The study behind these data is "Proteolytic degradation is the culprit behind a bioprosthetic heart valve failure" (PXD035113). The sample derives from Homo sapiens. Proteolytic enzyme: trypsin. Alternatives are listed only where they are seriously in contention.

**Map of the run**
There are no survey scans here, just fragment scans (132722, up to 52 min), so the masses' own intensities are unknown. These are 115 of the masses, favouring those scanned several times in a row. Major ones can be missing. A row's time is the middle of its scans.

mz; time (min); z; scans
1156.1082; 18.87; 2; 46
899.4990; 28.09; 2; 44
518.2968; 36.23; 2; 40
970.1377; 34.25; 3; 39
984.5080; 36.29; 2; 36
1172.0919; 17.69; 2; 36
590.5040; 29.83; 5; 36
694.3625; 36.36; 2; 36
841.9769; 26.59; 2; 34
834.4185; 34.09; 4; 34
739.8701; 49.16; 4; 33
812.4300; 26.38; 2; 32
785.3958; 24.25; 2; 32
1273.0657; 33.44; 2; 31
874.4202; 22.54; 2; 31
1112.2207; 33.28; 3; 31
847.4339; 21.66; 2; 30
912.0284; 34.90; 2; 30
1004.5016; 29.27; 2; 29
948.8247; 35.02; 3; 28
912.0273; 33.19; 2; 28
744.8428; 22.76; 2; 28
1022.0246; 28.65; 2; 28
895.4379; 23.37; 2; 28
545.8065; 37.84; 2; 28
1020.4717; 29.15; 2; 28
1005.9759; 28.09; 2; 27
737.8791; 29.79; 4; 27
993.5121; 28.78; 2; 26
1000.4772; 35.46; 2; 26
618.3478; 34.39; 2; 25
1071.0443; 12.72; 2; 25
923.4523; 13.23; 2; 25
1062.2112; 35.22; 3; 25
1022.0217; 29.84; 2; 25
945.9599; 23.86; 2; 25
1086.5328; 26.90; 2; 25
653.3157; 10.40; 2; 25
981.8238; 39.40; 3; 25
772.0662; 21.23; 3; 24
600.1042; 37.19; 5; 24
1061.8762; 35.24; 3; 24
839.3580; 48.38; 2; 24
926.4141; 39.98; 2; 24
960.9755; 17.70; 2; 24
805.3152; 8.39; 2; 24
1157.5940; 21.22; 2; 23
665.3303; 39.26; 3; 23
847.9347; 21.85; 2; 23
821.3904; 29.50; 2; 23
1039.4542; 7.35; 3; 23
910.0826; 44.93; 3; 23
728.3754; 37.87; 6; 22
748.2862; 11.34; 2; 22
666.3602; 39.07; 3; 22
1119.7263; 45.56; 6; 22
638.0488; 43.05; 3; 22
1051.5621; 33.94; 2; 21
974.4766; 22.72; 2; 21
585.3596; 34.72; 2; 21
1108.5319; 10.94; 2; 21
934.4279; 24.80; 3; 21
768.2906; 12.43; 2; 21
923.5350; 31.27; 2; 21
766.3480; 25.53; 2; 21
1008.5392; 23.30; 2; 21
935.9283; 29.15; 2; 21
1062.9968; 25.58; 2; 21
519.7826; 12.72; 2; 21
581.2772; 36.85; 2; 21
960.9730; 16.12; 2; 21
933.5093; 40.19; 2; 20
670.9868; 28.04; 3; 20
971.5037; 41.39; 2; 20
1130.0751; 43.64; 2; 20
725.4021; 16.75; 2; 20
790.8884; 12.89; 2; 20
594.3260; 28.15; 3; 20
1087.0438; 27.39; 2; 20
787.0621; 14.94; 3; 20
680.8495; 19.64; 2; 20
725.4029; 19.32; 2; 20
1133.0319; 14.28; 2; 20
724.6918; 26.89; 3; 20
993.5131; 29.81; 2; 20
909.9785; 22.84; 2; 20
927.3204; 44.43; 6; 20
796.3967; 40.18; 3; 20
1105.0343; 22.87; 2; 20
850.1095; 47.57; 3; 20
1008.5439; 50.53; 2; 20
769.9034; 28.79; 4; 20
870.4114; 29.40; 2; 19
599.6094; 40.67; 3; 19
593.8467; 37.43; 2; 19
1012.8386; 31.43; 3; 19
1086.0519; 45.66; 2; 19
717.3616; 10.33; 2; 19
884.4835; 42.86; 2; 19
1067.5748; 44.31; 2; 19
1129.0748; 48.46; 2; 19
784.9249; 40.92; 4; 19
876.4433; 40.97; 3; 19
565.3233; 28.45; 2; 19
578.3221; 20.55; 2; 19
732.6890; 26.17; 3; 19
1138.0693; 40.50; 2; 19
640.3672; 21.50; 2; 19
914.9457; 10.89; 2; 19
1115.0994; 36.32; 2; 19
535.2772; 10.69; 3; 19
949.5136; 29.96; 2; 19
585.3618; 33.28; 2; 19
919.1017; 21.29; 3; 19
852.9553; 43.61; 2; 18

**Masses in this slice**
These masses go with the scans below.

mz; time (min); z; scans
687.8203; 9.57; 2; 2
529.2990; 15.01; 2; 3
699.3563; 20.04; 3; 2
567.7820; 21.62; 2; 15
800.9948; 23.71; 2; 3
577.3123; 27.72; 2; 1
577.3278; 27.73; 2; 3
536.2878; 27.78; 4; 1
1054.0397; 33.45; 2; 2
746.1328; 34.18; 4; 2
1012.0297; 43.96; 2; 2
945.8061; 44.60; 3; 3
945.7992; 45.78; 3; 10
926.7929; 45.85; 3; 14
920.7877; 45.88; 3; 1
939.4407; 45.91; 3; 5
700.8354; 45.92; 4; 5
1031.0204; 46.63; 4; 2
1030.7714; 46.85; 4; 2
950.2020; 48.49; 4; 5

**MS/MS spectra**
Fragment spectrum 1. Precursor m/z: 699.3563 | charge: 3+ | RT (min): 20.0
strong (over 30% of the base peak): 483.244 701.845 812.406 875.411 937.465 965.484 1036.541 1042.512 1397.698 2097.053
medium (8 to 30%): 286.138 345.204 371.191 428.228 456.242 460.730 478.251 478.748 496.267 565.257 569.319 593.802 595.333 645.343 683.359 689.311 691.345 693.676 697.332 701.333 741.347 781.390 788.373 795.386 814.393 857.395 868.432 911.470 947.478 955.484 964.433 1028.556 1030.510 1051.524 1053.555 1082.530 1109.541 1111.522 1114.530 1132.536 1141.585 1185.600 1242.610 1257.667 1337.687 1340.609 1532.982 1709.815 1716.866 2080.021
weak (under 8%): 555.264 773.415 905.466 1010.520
Fragment annotation: -
Best match: no peptide assigned

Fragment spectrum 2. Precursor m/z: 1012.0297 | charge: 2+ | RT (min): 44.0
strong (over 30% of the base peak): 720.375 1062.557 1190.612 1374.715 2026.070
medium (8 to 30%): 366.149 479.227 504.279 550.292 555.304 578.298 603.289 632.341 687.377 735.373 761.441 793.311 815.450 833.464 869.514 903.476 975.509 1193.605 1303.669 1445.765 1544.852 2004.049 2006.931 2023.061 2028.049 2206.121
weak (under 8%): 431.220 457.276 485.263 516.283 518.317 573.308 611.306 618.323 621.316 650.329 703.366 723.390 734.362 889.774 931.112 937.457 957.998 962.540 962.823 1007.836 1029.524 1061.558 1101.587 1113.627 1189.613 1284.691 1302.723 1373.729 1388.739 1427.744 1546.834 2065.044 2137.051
Fragment annotation:
366.149 b3
479.227 b4
504.279 y4
578.298 b5
720.375 b7
723.390 y14²⁺
734.362 y6
815.450 b8-H2O
833.464 b8
975.509 y9
1062.557 y10
1101.587 b11-H2O
1190.612 y11
1303.669 y12
1373.729 b14-NH3
1374.715 y13
1427.744 y14-H2O
1445.765 y14
1544.852 y15
2023.061 p
Best match: FSMLVAAIQSAGLTETLN[+0.9840]R (confidence 90%)

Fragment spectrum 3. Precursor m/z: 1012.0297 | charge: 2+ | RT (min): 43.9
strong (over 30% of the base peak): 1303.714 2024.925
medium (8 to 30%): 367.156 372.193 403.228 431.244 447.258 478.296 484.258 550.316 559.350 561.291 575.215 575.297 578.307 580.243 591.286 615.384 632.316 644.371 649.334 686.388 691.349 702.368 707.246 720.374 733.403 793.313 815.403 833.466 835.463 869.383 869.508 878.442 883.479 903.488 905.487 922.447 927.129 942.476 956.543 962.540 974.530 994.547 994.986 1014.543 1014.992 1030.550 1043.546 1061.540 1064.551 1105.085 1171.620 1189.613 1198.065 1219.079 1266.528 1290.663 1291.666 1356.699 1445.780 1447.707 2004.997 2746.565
Fragment annotation:
578.307 b5
649.334 b6
702.368 b7-H2O
720.374 b7
833.466 b8
903.488 y8
974.530 y9
1030.550 b10-H2O
1043.546 y10-H2O
1061.540 y10
1171.620 y11-H2O
1189.613 y11
1356.699 y13-NH3
Best match: FSMLVAAIQSAGLTETLNR selected as M+1 (confidence 45%); alternatively FSMLVAAIQ[+0.9840]SAGLTETLNR (confidence 25%); alternatively none of these (confidence 30%)
Either deamidation, or the instrument picked a heavier isotope.

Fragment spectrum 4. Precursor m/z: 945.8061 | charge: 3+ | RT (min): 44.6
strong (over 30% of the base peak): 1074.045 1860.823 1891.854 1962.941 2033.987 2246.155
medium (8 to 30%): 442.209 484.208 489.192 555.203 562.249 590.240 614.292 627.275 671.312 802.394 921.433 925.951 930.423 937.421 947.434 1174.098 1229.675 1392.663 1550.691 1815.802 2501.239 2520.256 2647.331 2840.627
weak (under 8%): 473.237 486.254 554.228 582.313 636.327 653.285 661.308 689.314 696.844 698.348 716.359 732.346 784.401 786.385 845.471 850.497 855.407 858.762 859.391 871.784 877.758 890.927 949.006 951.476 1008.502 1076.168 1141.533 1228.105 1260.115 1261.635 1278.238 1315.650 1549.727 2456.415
Fragment annotation:
486.254 internal D[+57.0215]TVI
489.192 b4
562.249 a5
590.240 b5
671.312 b6-H2O
689.314 b6
696.844 y11²⁺
732.346 y12²⁺
802.394 b7
855.407 b8-H2O
859.391 y7
930.423 y8
1008.502 y18-H2O²⁺
1074.045 y19²⁺
1174.098 y21²⁺
1260.115 y22²⁺
1315.650 y23-NH3²⁺
1392.663 y11
1962.941 y17
2033.987 y18
2246.155 y20
2501.239 y22-H2O
2647.331 y23
Best match: STQD[+57.0215]TVIALDALSAYWIASHTTEER (confidence 30%); alternatively [+57.0215]-STQDTVIALDALSAYWIASHTTEER (confidence 5%); alternatively none of these (confidence 65%)
These differ only in where the modification sits.

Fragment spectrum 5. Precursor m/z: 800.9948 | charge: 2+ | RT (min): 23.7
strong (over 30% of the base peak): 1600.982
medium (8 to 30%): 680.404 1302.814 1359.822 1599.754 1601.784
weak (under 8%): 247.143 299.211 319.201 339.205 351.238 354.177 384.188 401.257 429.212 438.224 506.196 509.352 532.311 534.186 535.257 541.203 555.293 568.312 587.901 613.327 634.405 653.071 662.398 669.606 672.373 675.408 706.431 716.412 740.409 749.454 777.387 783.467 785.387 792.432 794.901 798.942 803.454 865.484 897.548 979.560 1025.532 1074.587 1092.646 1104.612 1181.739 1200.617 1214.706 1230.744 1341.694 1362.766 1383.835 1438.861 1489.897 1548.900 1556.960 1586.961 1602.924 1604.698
Fragment annotation:
299.211 b3
319.201 y3
509.352 b5
662.398 y6-H2O
680.404 y6
979.560 y8
1092.646 y9
1181.739 b10
1302.814 y11
1359.822 y12
1383.835 b12
Best match: LKGPLLNK[+57.0215]FLTTAK (confidence 70%); alternatively none of these (confidence 30%)

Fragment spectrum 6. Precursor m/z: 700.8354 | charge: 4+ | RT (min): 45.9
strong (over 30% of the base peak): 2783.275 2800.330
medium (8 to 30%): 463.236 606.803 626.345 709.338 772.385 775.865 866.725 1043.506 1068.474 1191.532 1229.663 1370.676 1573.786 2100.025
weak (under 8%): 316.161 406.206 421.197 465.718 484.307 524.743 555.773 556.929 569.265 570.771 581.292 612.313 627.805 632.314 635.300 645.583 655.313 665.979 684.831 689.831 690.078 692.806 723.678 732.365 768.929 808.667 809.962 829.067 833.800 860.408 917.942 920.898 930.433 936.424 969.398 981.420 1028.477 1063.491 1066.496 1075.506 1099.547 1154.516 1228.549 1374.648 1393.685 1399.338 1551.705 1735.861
Fragment annotation:
421.197 y7-H2O²⁺
465.718 y8²⁺
635.300 y5
723.678 y19³⁺
775.865 y13²⁺
930.433 y8
936.424 y16²⁺
1028.477 y18²⁺
1043.506 y9
1066.496 b10
1374.648 y11-H2O
2800.330 p
Best match: STQDTVIALDALSAYWIASHTTEER and a sodium ion in place of a proton (+21.982 Da), position not fixed by the fragments (confidence 40%); alternatively none of these (confidence 60%)

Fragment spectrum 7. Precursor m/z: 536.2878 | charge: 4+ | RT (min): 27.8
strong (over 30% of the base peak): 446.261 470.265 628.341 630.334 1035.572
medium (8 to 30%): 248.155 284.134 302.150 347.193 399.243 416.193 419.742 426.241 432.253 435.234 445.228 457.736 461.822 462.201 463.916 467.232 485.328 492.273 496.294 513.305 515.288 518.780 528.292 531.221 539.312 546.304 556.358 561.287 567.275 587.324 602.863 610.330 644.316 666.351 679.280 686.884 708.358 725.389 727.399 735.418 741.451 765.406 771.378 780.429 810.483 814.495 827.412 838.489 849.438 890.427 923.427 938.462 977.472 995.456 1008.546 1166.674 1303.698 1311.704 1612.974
Fragment annotation:
248.155 b4-H2O²⁺
302.150 internal T[-18.0106]AF
347.193 y3
416.193 internal NT[-18.0106]AF
419.742 b7²⁺
446.261 y4
470.265 b8²⁺
496.294 b4-NH3
513.305 b4
518.780 b9-NH3²⁺
561.287 y5
610.330 b5-H2O
628.341 b5
644.316 y12-NH3²⁺
708.358 y6
725.389 b6
810.483 a7
838.489 b7
1035.572 b9-H2O
Best match: LRKDDPLTNLNT[-18.0106]AFDVAEK (confidence 50%); alternatively LRKDDPLT[-18.0106]NLNTAFDVAEK (confidence 30%); alternatively none of these (confidence 20%)
These differ only in where the modification sits.

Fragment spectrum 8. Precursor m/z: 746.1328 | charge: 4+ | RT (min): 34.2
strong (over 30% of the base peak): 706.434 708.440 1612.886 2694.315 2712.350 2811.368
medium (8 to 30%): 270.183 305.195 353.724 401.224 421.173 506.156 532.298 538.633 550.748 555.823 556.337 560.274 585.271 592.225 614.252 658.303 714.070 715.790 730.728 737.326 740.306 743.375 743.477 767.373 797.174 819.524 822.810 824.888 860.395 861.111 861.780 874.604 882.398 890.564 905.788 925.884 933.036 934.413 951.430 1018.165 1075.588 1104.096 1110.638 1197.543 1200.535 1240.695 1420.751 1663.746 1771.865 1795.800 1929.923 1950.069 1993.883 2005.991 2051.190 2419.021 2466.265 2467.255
Fragment annotation:
270.183 b3
305.195 y5²⁺
353.724 y6²⁺
401.224 b4
421.173 internal EGYA
555.823 y10²⁺
560.274 internal PIYEG
585.271 b12²⁺
706.434 y6
819.524 y7
861.111 y24³⁺
890.564 y8
1075.588 y19²⁺
1104.096 y20²⁺
1110.638 y10
1612.886 y14
1950.069 y17
2466.265 y23
2467.255 y23 M+1
2694.315 b26
2712.350 y25
2811.368 y26
Best match: GIVMDSGDGVTHTVPIYEGYALPHAILR (confidence 99%)

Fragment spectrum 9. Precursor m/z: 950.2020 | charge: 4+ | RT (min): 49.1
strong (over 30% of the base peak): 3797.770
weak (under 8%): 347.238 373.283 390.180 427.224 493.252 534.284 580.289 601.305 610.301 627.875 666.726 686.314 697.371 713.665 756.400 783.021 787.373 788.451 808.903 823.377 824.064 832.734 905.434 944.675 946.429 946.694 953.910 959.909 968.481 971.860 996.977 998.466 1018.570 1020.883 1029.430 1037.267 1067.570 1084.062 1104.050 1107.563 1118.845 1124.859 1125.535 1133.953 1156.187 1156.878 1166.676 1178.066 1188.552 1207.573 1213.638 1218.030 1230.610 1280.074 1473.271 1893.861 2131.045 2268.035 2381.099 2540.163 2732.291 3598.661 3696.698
Fragment annotation:
427.224 b4
534.284 y10²⁺
697.371 y6
787.373 b7
968.481 y9
996.977 b18²⁺
1067.570 y10
1125.535 b20-H2O²⁺
1156.187 b30³⁺
1230.610 y11
1893.861 b17
2131.045 y18
2268.035 b20
3696.698 y32
Best match: TPEVTC[+57.0215]VVVDVSHEDPEVQFNWYVDGVEVHNAK (confidence 80%); alternatively none of these (confidence 20%)

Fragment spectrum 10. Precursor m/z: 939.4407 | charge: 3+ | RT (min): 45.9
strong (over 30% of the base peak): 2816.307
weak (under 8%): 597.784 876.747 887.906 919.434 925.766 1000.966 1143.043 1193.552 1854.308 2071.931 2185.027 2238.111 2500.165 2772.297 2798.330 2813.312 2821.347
Fragment annotation:
876.747 y23³⁺
1000.966 y17²⁺
2071.931 y18
2185.027 y19
2500.165 y22
2816.307 p
Best match: STQDTVIALDALSAYWIASHTTEER with a calcium ion in place of two protons (+37.947 Da); the site is not settled (confidence 40%); alternatively none of these (confidence 60%)

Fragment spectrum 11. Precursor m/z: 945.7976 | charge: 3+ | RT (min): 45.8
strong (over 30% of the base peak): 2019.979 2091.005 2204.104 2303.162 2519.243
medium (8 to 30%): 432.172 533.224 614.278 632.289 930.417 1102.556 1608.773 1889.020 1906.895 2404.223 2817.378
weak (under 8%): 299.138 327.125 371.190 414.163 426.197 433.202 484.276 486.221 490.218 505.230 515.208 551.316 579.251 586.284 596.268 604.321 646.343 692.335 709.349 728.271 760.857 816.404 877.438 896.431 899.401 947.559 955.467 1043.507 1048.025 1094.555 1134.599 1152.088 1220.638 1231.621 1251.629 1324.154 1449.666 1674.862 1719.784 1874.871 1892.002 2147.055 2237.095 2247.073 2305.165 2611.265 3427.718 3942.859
Fragment annotation: -
Best match: no reliable match

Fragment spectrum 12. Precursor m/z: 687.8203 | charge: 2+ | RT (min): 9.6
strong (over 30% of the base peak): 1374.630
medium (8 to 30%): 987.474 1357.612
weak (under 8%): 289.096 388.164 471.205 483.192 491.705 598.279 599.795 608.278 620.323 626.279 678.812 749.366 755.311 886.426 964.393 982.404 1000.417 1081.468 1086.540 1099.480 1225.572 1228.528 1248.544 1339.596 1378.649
Fragment annotation:
289.096 b2
388.164 b3
471.205 b4-H2O
491.705 b9-H2O²⁺
620.323 y6
678.812 p-H2O²⁺
749.366 y7
755.311 b6
886.426 y8
982.404 b9-H2O
987.474 y9
1000.417 b9
1081.468 b10-H2O
1086.540 y10
1099.480 b10
1228.528 b11
1374.630 p
Best match: C[+57.0215]QVTHEGSTVEK (confidence 99%)

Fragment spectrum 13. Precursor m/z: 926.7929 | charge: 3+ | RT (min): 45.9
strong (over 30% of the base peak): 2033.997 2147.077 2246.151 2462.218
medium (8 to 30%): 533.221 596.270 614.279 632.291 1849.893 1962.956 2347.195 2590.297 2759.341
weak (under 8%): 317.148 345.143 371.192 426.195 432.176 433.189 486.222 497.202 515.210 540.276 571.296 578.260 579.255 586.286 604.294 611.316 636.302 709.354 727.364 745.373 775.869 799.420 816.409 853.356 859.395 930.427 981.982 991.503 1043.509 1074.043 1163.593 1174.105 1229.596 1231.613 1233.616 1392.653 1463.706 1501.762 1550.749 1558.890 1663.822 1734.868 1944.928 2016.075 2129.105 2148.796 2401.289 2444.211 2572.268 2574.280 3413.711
Fragment annotation:
317.148 b3
345.143 internal TQD
371.192 internal ALDA
432.176 b4
515.210 b5-H2O
533.221 b5
604.294 a6
614.279 b6-H2O
632.291 b6
727.364 b7-H2O
745.373 b7
775.869 y13²⁺
816.409 b8
859.395 y7
930.427 y8
981.982 y17²⁺
1043.509 y9
1074.043 y19²⁺
1174.105 y21²⁺
1229.596 y10
1231.613 y22²⁺
1392.653 y11
1463.706 y12
1550.749 y13
1663.822 y14
1734.868 y15
1849.893 y16
1944.928 y17-H2O
1962.956 y17
2033.997 y18
2129.105 y19-H2O
2147.077 y19
2246.151 y20
2347.195 y21
2444.211 y22-H2O
2462.218 y22
2572.268 y23-H2O
2590.297 y23
Best match: STQDTVIALDALSAYWIASHTTEER (confidence 99%)

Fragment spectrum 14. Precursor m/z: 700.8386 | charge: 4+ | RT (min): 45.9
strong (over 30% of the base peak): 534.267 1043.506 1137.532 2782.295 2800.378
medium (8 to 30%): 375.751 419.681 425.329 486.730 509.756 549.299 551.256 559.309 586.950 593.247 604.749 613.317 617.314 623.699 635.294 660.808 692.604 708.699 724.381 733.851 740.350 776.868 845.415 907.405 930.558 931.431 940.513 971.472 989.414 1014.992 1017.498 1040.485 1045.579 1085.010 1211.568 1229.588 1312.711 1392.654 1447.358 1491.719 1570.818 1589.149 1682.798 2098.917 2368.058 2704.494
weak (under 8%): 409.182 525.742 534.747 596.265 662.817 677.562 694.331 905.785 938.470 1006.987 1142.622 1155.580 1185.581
Fragment annotation:
635.294 y5
1017.498 y18²⁺
1043.506 y9
1137.532 b11
1211.568 y10-H2O
1229.588 y10
1392.654 y11
Best match: STQDTVIALDALSAYWIASHTTEER + a sodium ion in place of a proton (+21.982 Da) (site open) (confidence 40%); alternatively none of these (confidence 60%)

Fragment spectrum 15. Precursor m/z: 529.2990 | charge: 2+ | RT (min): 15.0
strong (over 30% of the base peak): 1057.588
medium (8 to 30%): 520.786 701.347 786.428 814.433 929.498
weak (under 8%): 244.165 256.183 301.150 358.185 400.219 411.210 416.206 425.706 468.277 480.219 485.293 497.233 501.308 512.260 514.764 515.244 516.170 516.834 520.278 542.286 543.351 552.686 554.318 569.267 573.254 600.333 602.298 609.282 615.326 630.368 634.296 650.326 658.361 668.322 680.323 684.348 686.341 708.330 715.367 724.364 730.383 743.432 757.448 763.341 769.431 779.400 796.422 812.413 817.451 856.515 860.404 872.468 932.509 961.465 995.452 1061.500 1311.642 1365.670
Fragment annotation:
244.165 y2
301.150 b3
400.219 b4
497.233 b5-H2O
515.244 b5
520.786 p-NH3²⁺
543.351 y5
701.347 b7
757.448 y7
796.422 b8-H2O
814.433 b8
872.468 y8
929.498 y9
1057.588 p
Best match: KGDVDVSLPK (confidence 99%)

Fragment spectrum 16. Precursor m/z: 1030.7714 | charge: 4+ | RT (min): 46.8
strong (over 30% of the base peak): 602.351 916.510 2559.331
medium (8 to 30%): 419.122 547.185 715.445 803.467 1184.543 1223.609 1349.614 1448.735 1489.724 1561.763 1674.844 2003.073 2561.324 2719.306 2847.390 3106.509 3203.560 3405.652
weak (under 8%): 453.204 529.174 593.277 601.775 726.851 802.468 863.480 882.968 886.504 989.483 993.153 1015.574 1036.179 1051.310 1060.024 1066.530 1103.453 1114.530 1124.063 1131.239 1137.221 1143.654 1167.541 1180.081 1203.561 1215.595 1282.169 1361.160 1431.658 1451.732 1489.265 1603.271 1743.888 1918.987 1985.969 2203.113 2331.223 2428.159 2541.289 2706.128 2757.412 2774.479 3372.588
Fragment annotation:
419.122 internal C[+57.0215]EE
547.185 internal C[+57.0215]EEQ
601.775 b11²⁺
602.351 y6
715.445 y7
802.468 y8
916.510 y9
993.153 b26³⁺
1015.574 y10
1066.530 b19²⁺
1114.530 y20-H2O²⁺
1143.654 y11
1180.081 y21²⁺
1184.543 b11-H2O
1223.609 b22²⁺
1349.614 b12
1431.658 b13-NH3
1561.763 b14
1674.844 b15
1743.888 b16-H2O
1985.969 b18-NH3
2203.113 b20
2331.223 b21
2428.159 y22-H2O
2541.289 b23-H2O
2559.331 b23
2719.306 b24
3405.652 b30
Best match: NNNEKDMALTAFVLISLQEAKDIC[+57.0215]EEQVNSLPGSITK (confidence 90%)

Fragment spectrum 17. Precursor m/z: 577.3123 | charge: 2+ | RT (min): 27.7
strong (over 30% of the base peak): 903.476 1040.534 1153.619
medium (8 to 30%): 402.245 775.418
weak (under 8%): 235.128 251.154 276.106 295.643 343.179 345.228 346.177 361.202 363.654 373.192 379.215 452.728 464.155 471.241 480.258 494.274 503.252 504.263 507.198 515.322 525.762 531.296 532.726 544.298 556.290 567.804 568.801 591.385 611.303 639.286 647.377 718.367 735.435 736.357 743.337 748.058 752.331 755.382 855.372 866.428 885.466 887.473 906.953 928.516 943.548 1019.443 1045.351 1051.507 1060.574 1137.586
Fragment annotation:
251.154 b2
345.228 y3
361.202 b3-H2O
379.215 b3
402.245 y4
515.322 y5
568.801 p-NH3²⁺
611.303 a5
639.286 b5
775.418 y7
866.428 b8
885.466 y8-H2O
903.476 y8
1040.534 y9
1153.619 p
Best match: IHQEMIGGLR (confidence 99%)

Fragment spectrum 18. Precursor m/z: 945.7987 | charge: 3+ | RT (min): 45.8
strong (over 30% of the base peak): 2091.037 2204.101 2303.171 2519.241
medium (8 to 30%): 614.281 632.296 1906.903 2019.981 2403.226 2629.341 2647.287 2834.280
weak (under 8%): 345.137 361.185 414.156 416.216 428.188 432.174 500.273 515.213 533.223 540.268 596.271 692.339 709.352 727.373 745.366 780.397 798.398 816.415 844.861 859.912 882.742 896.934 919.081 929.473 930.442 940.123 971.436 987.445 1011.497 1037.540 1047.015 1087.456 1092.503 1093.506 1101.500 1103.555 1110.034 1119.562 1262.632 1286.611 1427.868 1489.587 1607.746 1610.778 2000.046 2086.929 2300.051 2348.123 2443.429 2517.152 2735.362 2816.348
Compared with scan 13, this peptide measures about 57.02 Da heavier. Shared peaks include that scan's b4, b5, b6, b7 and b8. Shifted by that mass: scan 13's y8 to 987.445, y10 to 1286.611, y13 to 1607.746, y16 to 1906.903, y17 to 2019.981.
Fragment annotation:
361.185 y2
414.156 b4-H2O
432.174 b4
515.213 b5-H2O
533.223 b5
614.281 b6-H2O
632.296 b6
727.373 b7-H2O
745.366 b7
798.398 b8-H2O
816.415 b8
940.123 p-NH3³⁺
987.445 y8
1286.611 y10
1607.746 y13
1906.903 y16
2019.981 y17
2091.037 y18
2204.101 y19
2303.171 y20
2519.241 y22
2629.341 y23-H2O
2647.287 y23
Best match: STQDTVIALDALSAYWIASHTTEE[+57.0215]R (confidence 55%); alternatively STQDTVIALDALSAYWIASH[+57.0215]TTEER (confidence 15%); alternatively STQDTVIALDALSAYWIASHTTE[+57.0215]ER (confidence 5%); alternatively none of these (confidence 25%)
These differ only in where the modification sits.

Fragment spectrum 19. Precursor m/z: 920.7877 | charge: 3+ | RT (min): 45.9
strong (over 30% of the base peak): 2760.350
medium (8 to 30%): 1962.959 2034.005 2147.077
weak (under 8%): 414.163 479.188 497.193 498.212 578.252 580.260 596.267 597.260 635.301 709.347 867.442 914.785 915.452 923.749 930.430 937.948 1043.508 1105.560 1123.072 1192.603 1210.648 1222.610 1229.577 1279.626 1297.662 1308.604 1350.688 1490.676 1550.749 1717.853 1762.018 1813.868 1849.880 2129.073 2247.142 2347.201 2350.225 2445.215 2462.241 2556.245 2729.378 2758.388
Against scan 13, the neutral mass is about 18.02 Da lighter. The peaks in common include scan 13's y9, y10, y13, y16, y17, y18, y19 and y21. Shifted by that mass, divided by the ion's charge: scan 13's b4 to 414.163, y22²⁺ to 1222.610.
Fragment annotation:
414.163 b4
497.193 b5-H2O
596.267 b6-H2O
597.260 b6-NH3
635.301 y5
709.347 b7-H2O
914.785 p-H2O³⁺
930.430 y8
1043.508 y9
1105.560 b21-NH3²⁺
1210.648 b12
1222.610 y22²⁺
1229.577 y10
1297.662 b13
1350.688 b14-H2O
1550.749 y13
1717.853 b16
1849.880 y16
1962.959 y17
2034.005 y18
2129.073 y19-H2O
2147.077 y19
2347.201 y21
2760.350 p
Best match: STQD[-18.0106]TVIALDALSAYWIASHTTEER (confidence 55%); alternatively STQDT[-18.0106]VIALDALSAYWIASHTTEER (confidence 15%); alternatively ST[-18.0106]QDTVIALDALSAYWIASHTTEER (confidence 10%); alternatively S[-18.0106]TQDTVIALDALSAYWIASHTTEER (confidence 5%)
These differ only in where the modification sits.

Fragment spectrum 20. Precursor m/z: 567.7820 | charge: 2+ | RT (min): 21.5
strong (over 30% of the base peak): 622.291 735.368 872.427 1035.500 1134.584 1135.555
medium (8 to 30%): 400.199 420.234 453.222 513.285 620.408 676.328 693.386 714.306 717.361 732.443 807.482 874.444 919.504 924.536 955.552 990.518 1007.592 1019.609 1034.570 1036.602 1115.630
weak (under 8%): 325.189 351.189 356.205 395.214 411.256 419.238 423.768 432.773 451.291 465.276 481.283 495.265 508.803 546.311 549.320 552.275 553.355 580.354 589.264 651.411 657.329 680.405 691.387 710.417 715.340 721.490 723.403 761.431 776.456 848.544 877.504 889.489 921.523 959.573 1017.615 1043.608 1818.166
Fragment annotation:
400.199 b3
420.234 y3
495.265 b4-H2O
513.285 b4
622.291 y5
715.340 b6
717.361 y6-H2O
735.368 y6
872.427 y7
1035.500 y8
Best match: VYHLSDLC[+57.0215]K (confidence 98%)

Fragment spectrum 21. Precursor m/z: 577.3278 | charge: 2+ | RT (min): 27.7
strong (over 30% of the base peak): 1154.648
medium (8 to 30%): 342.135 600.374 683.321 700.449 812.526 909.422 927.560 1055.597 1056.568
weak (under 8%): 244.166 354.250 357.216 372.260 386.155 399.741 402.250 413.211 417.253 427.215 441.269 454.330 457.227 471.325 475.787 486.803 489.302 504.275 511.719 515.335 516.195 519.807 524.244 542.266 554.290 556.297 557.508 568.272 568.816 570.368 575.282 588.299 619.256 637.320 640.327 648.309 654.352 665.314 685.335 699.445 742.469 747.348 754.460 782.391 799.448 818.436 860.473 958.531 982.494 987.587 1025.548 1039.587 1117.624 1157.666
Fragment annotation:
244.166 y2
342.135 b3
354.250 y3-H2O
357.216 internal EVK
372.260 y3
441.269 internal LVEV
457.227 internal EDLV
471.325 y4
504.275 b9²⁺
554.290 b5
568.816 p-NH3²⁺
600.374 y5
665.314 b6-H2O
683.321 b6
699.445 y6
782.391 b7
812.526 y7
927.560 y8
1039.587 y9-NH3
Best match: PEDLVEVKPK (confidence 99%)

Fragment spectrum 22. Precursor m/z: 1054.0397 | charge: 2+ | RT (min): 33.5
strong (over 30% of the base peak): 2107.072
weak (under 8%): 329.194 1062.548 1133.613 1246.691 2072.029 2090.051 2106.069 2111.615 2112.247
Fragment annotation: -
Best match: unknown

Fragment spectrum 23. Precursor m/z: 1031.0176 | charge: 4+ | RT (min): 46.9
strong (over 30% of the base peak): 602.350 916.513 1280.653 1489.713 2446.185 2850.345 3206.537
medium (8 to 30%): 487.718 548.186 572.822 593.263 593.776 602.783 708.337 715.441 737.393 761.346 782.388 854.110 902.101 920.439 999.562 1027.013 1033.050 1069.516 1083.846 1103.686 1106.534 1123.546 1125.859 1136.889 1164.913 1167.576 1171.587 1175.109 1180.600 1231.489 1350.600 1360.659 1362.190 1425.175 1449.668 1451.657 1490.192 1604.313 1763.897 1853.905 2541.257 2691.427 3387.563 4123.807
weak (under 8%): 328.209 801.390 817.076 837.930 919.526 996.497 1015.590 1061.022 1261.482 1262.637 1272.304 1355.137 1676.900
Fragment annotation:
593.263 b11-H2O²⁺
602.350 y6
715.441 y7
837.930 y15²⁺
854.110 b23³⁺
916.513 y9
1015.590 y10
1123.546 y20²⁺
1171.587 y21-NH3²⁺
1280.653 b23²⁺
1350.600 b12
1360.659 b24²⁺
1425.175 b25²⁺
1449.668 b13
1489.713 b26²⁺
2446.185 y22
2541.257 y23-H2O
Best match: N[+0.9840]NNEKDMALTAFVLISLQEAKDIC[+57.0215]EEQVNSLPGSITK (confidence 45%); alternatively NN[+0.9840]NEKDMALTAFVLISLQEAKDIC[+57.0215]EEQVNSLPGSITK (confidence 25%); alternatively NNN[+0.9840]EKDMALTAFVLISLQEAKDIC[+57.0215]EEQVNSLPGSITK (confidence 20%)
These differ only in where the modification sits.

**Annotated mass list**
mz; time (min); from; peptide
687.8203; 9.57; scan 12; C[+57.0215]QVTHEGSTVEK
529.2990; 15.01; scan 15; KGDVDVSLPK
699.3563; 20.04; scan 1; not assigned
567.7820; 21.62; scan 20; VYHLSDLC[+57.0215]K
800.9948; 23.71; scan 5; LKGPLLNK[+57.0215]FLTTAK (uncertain)
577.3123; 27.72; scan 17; IHQEMIGGLR
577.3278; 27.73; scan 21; PEDLVEVKPK
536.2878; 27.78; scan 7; LRKDDPLTNLNT[-18.0106]AFDVAEK (only a guess)
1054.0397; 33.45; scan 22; not assigned
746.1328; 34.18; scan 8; GIVMDSGDGVTHTVPIYEGYALPHAILR
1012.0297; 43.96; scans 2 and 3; FSMLVAAIQSAGLTETLN[+0.9840]R
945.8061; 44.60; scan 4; STQD[+57.0215]TVIALDALSAYWIASHTTEER (only a guess)
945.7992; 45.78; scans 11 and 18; STQDTVIALDALSAYWIASHTTEE[+57.0215]R (uncertain)
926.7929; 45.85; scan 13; STQDTVIALDALSAYWIASHTTEER
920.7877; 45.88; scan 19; STQD[-18.0106]TVIALDALSAYWIASHTTEER (site uncertain)
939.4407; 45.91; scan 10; STQDTVIALDALSAYWIASHTTEER plus a calcium ion in place of two protons (+37.947 Da), site not determined (only a guess)
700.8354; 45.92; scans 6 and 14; STQDTVIALDALSAYWIASHTTEER + a sodium ion in place of a proton (+21.982 Da) (site open) (only a guess)
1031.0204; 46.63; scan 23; N[+0.9840]NNEKDMALTAFVLISLQEAKDIC[+57.0215]EEQVNSLPGSITK (site uncertain)
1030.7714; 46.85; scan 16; NNNEKDMALTAFVLISLQEAKDIC[+57.0215]EEQVNSLPGSITK
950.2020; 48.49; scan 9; TPEVTC[+57.0215]VVVDVSHEDPEVQFNWYVDGVEVHNAK (uncertain)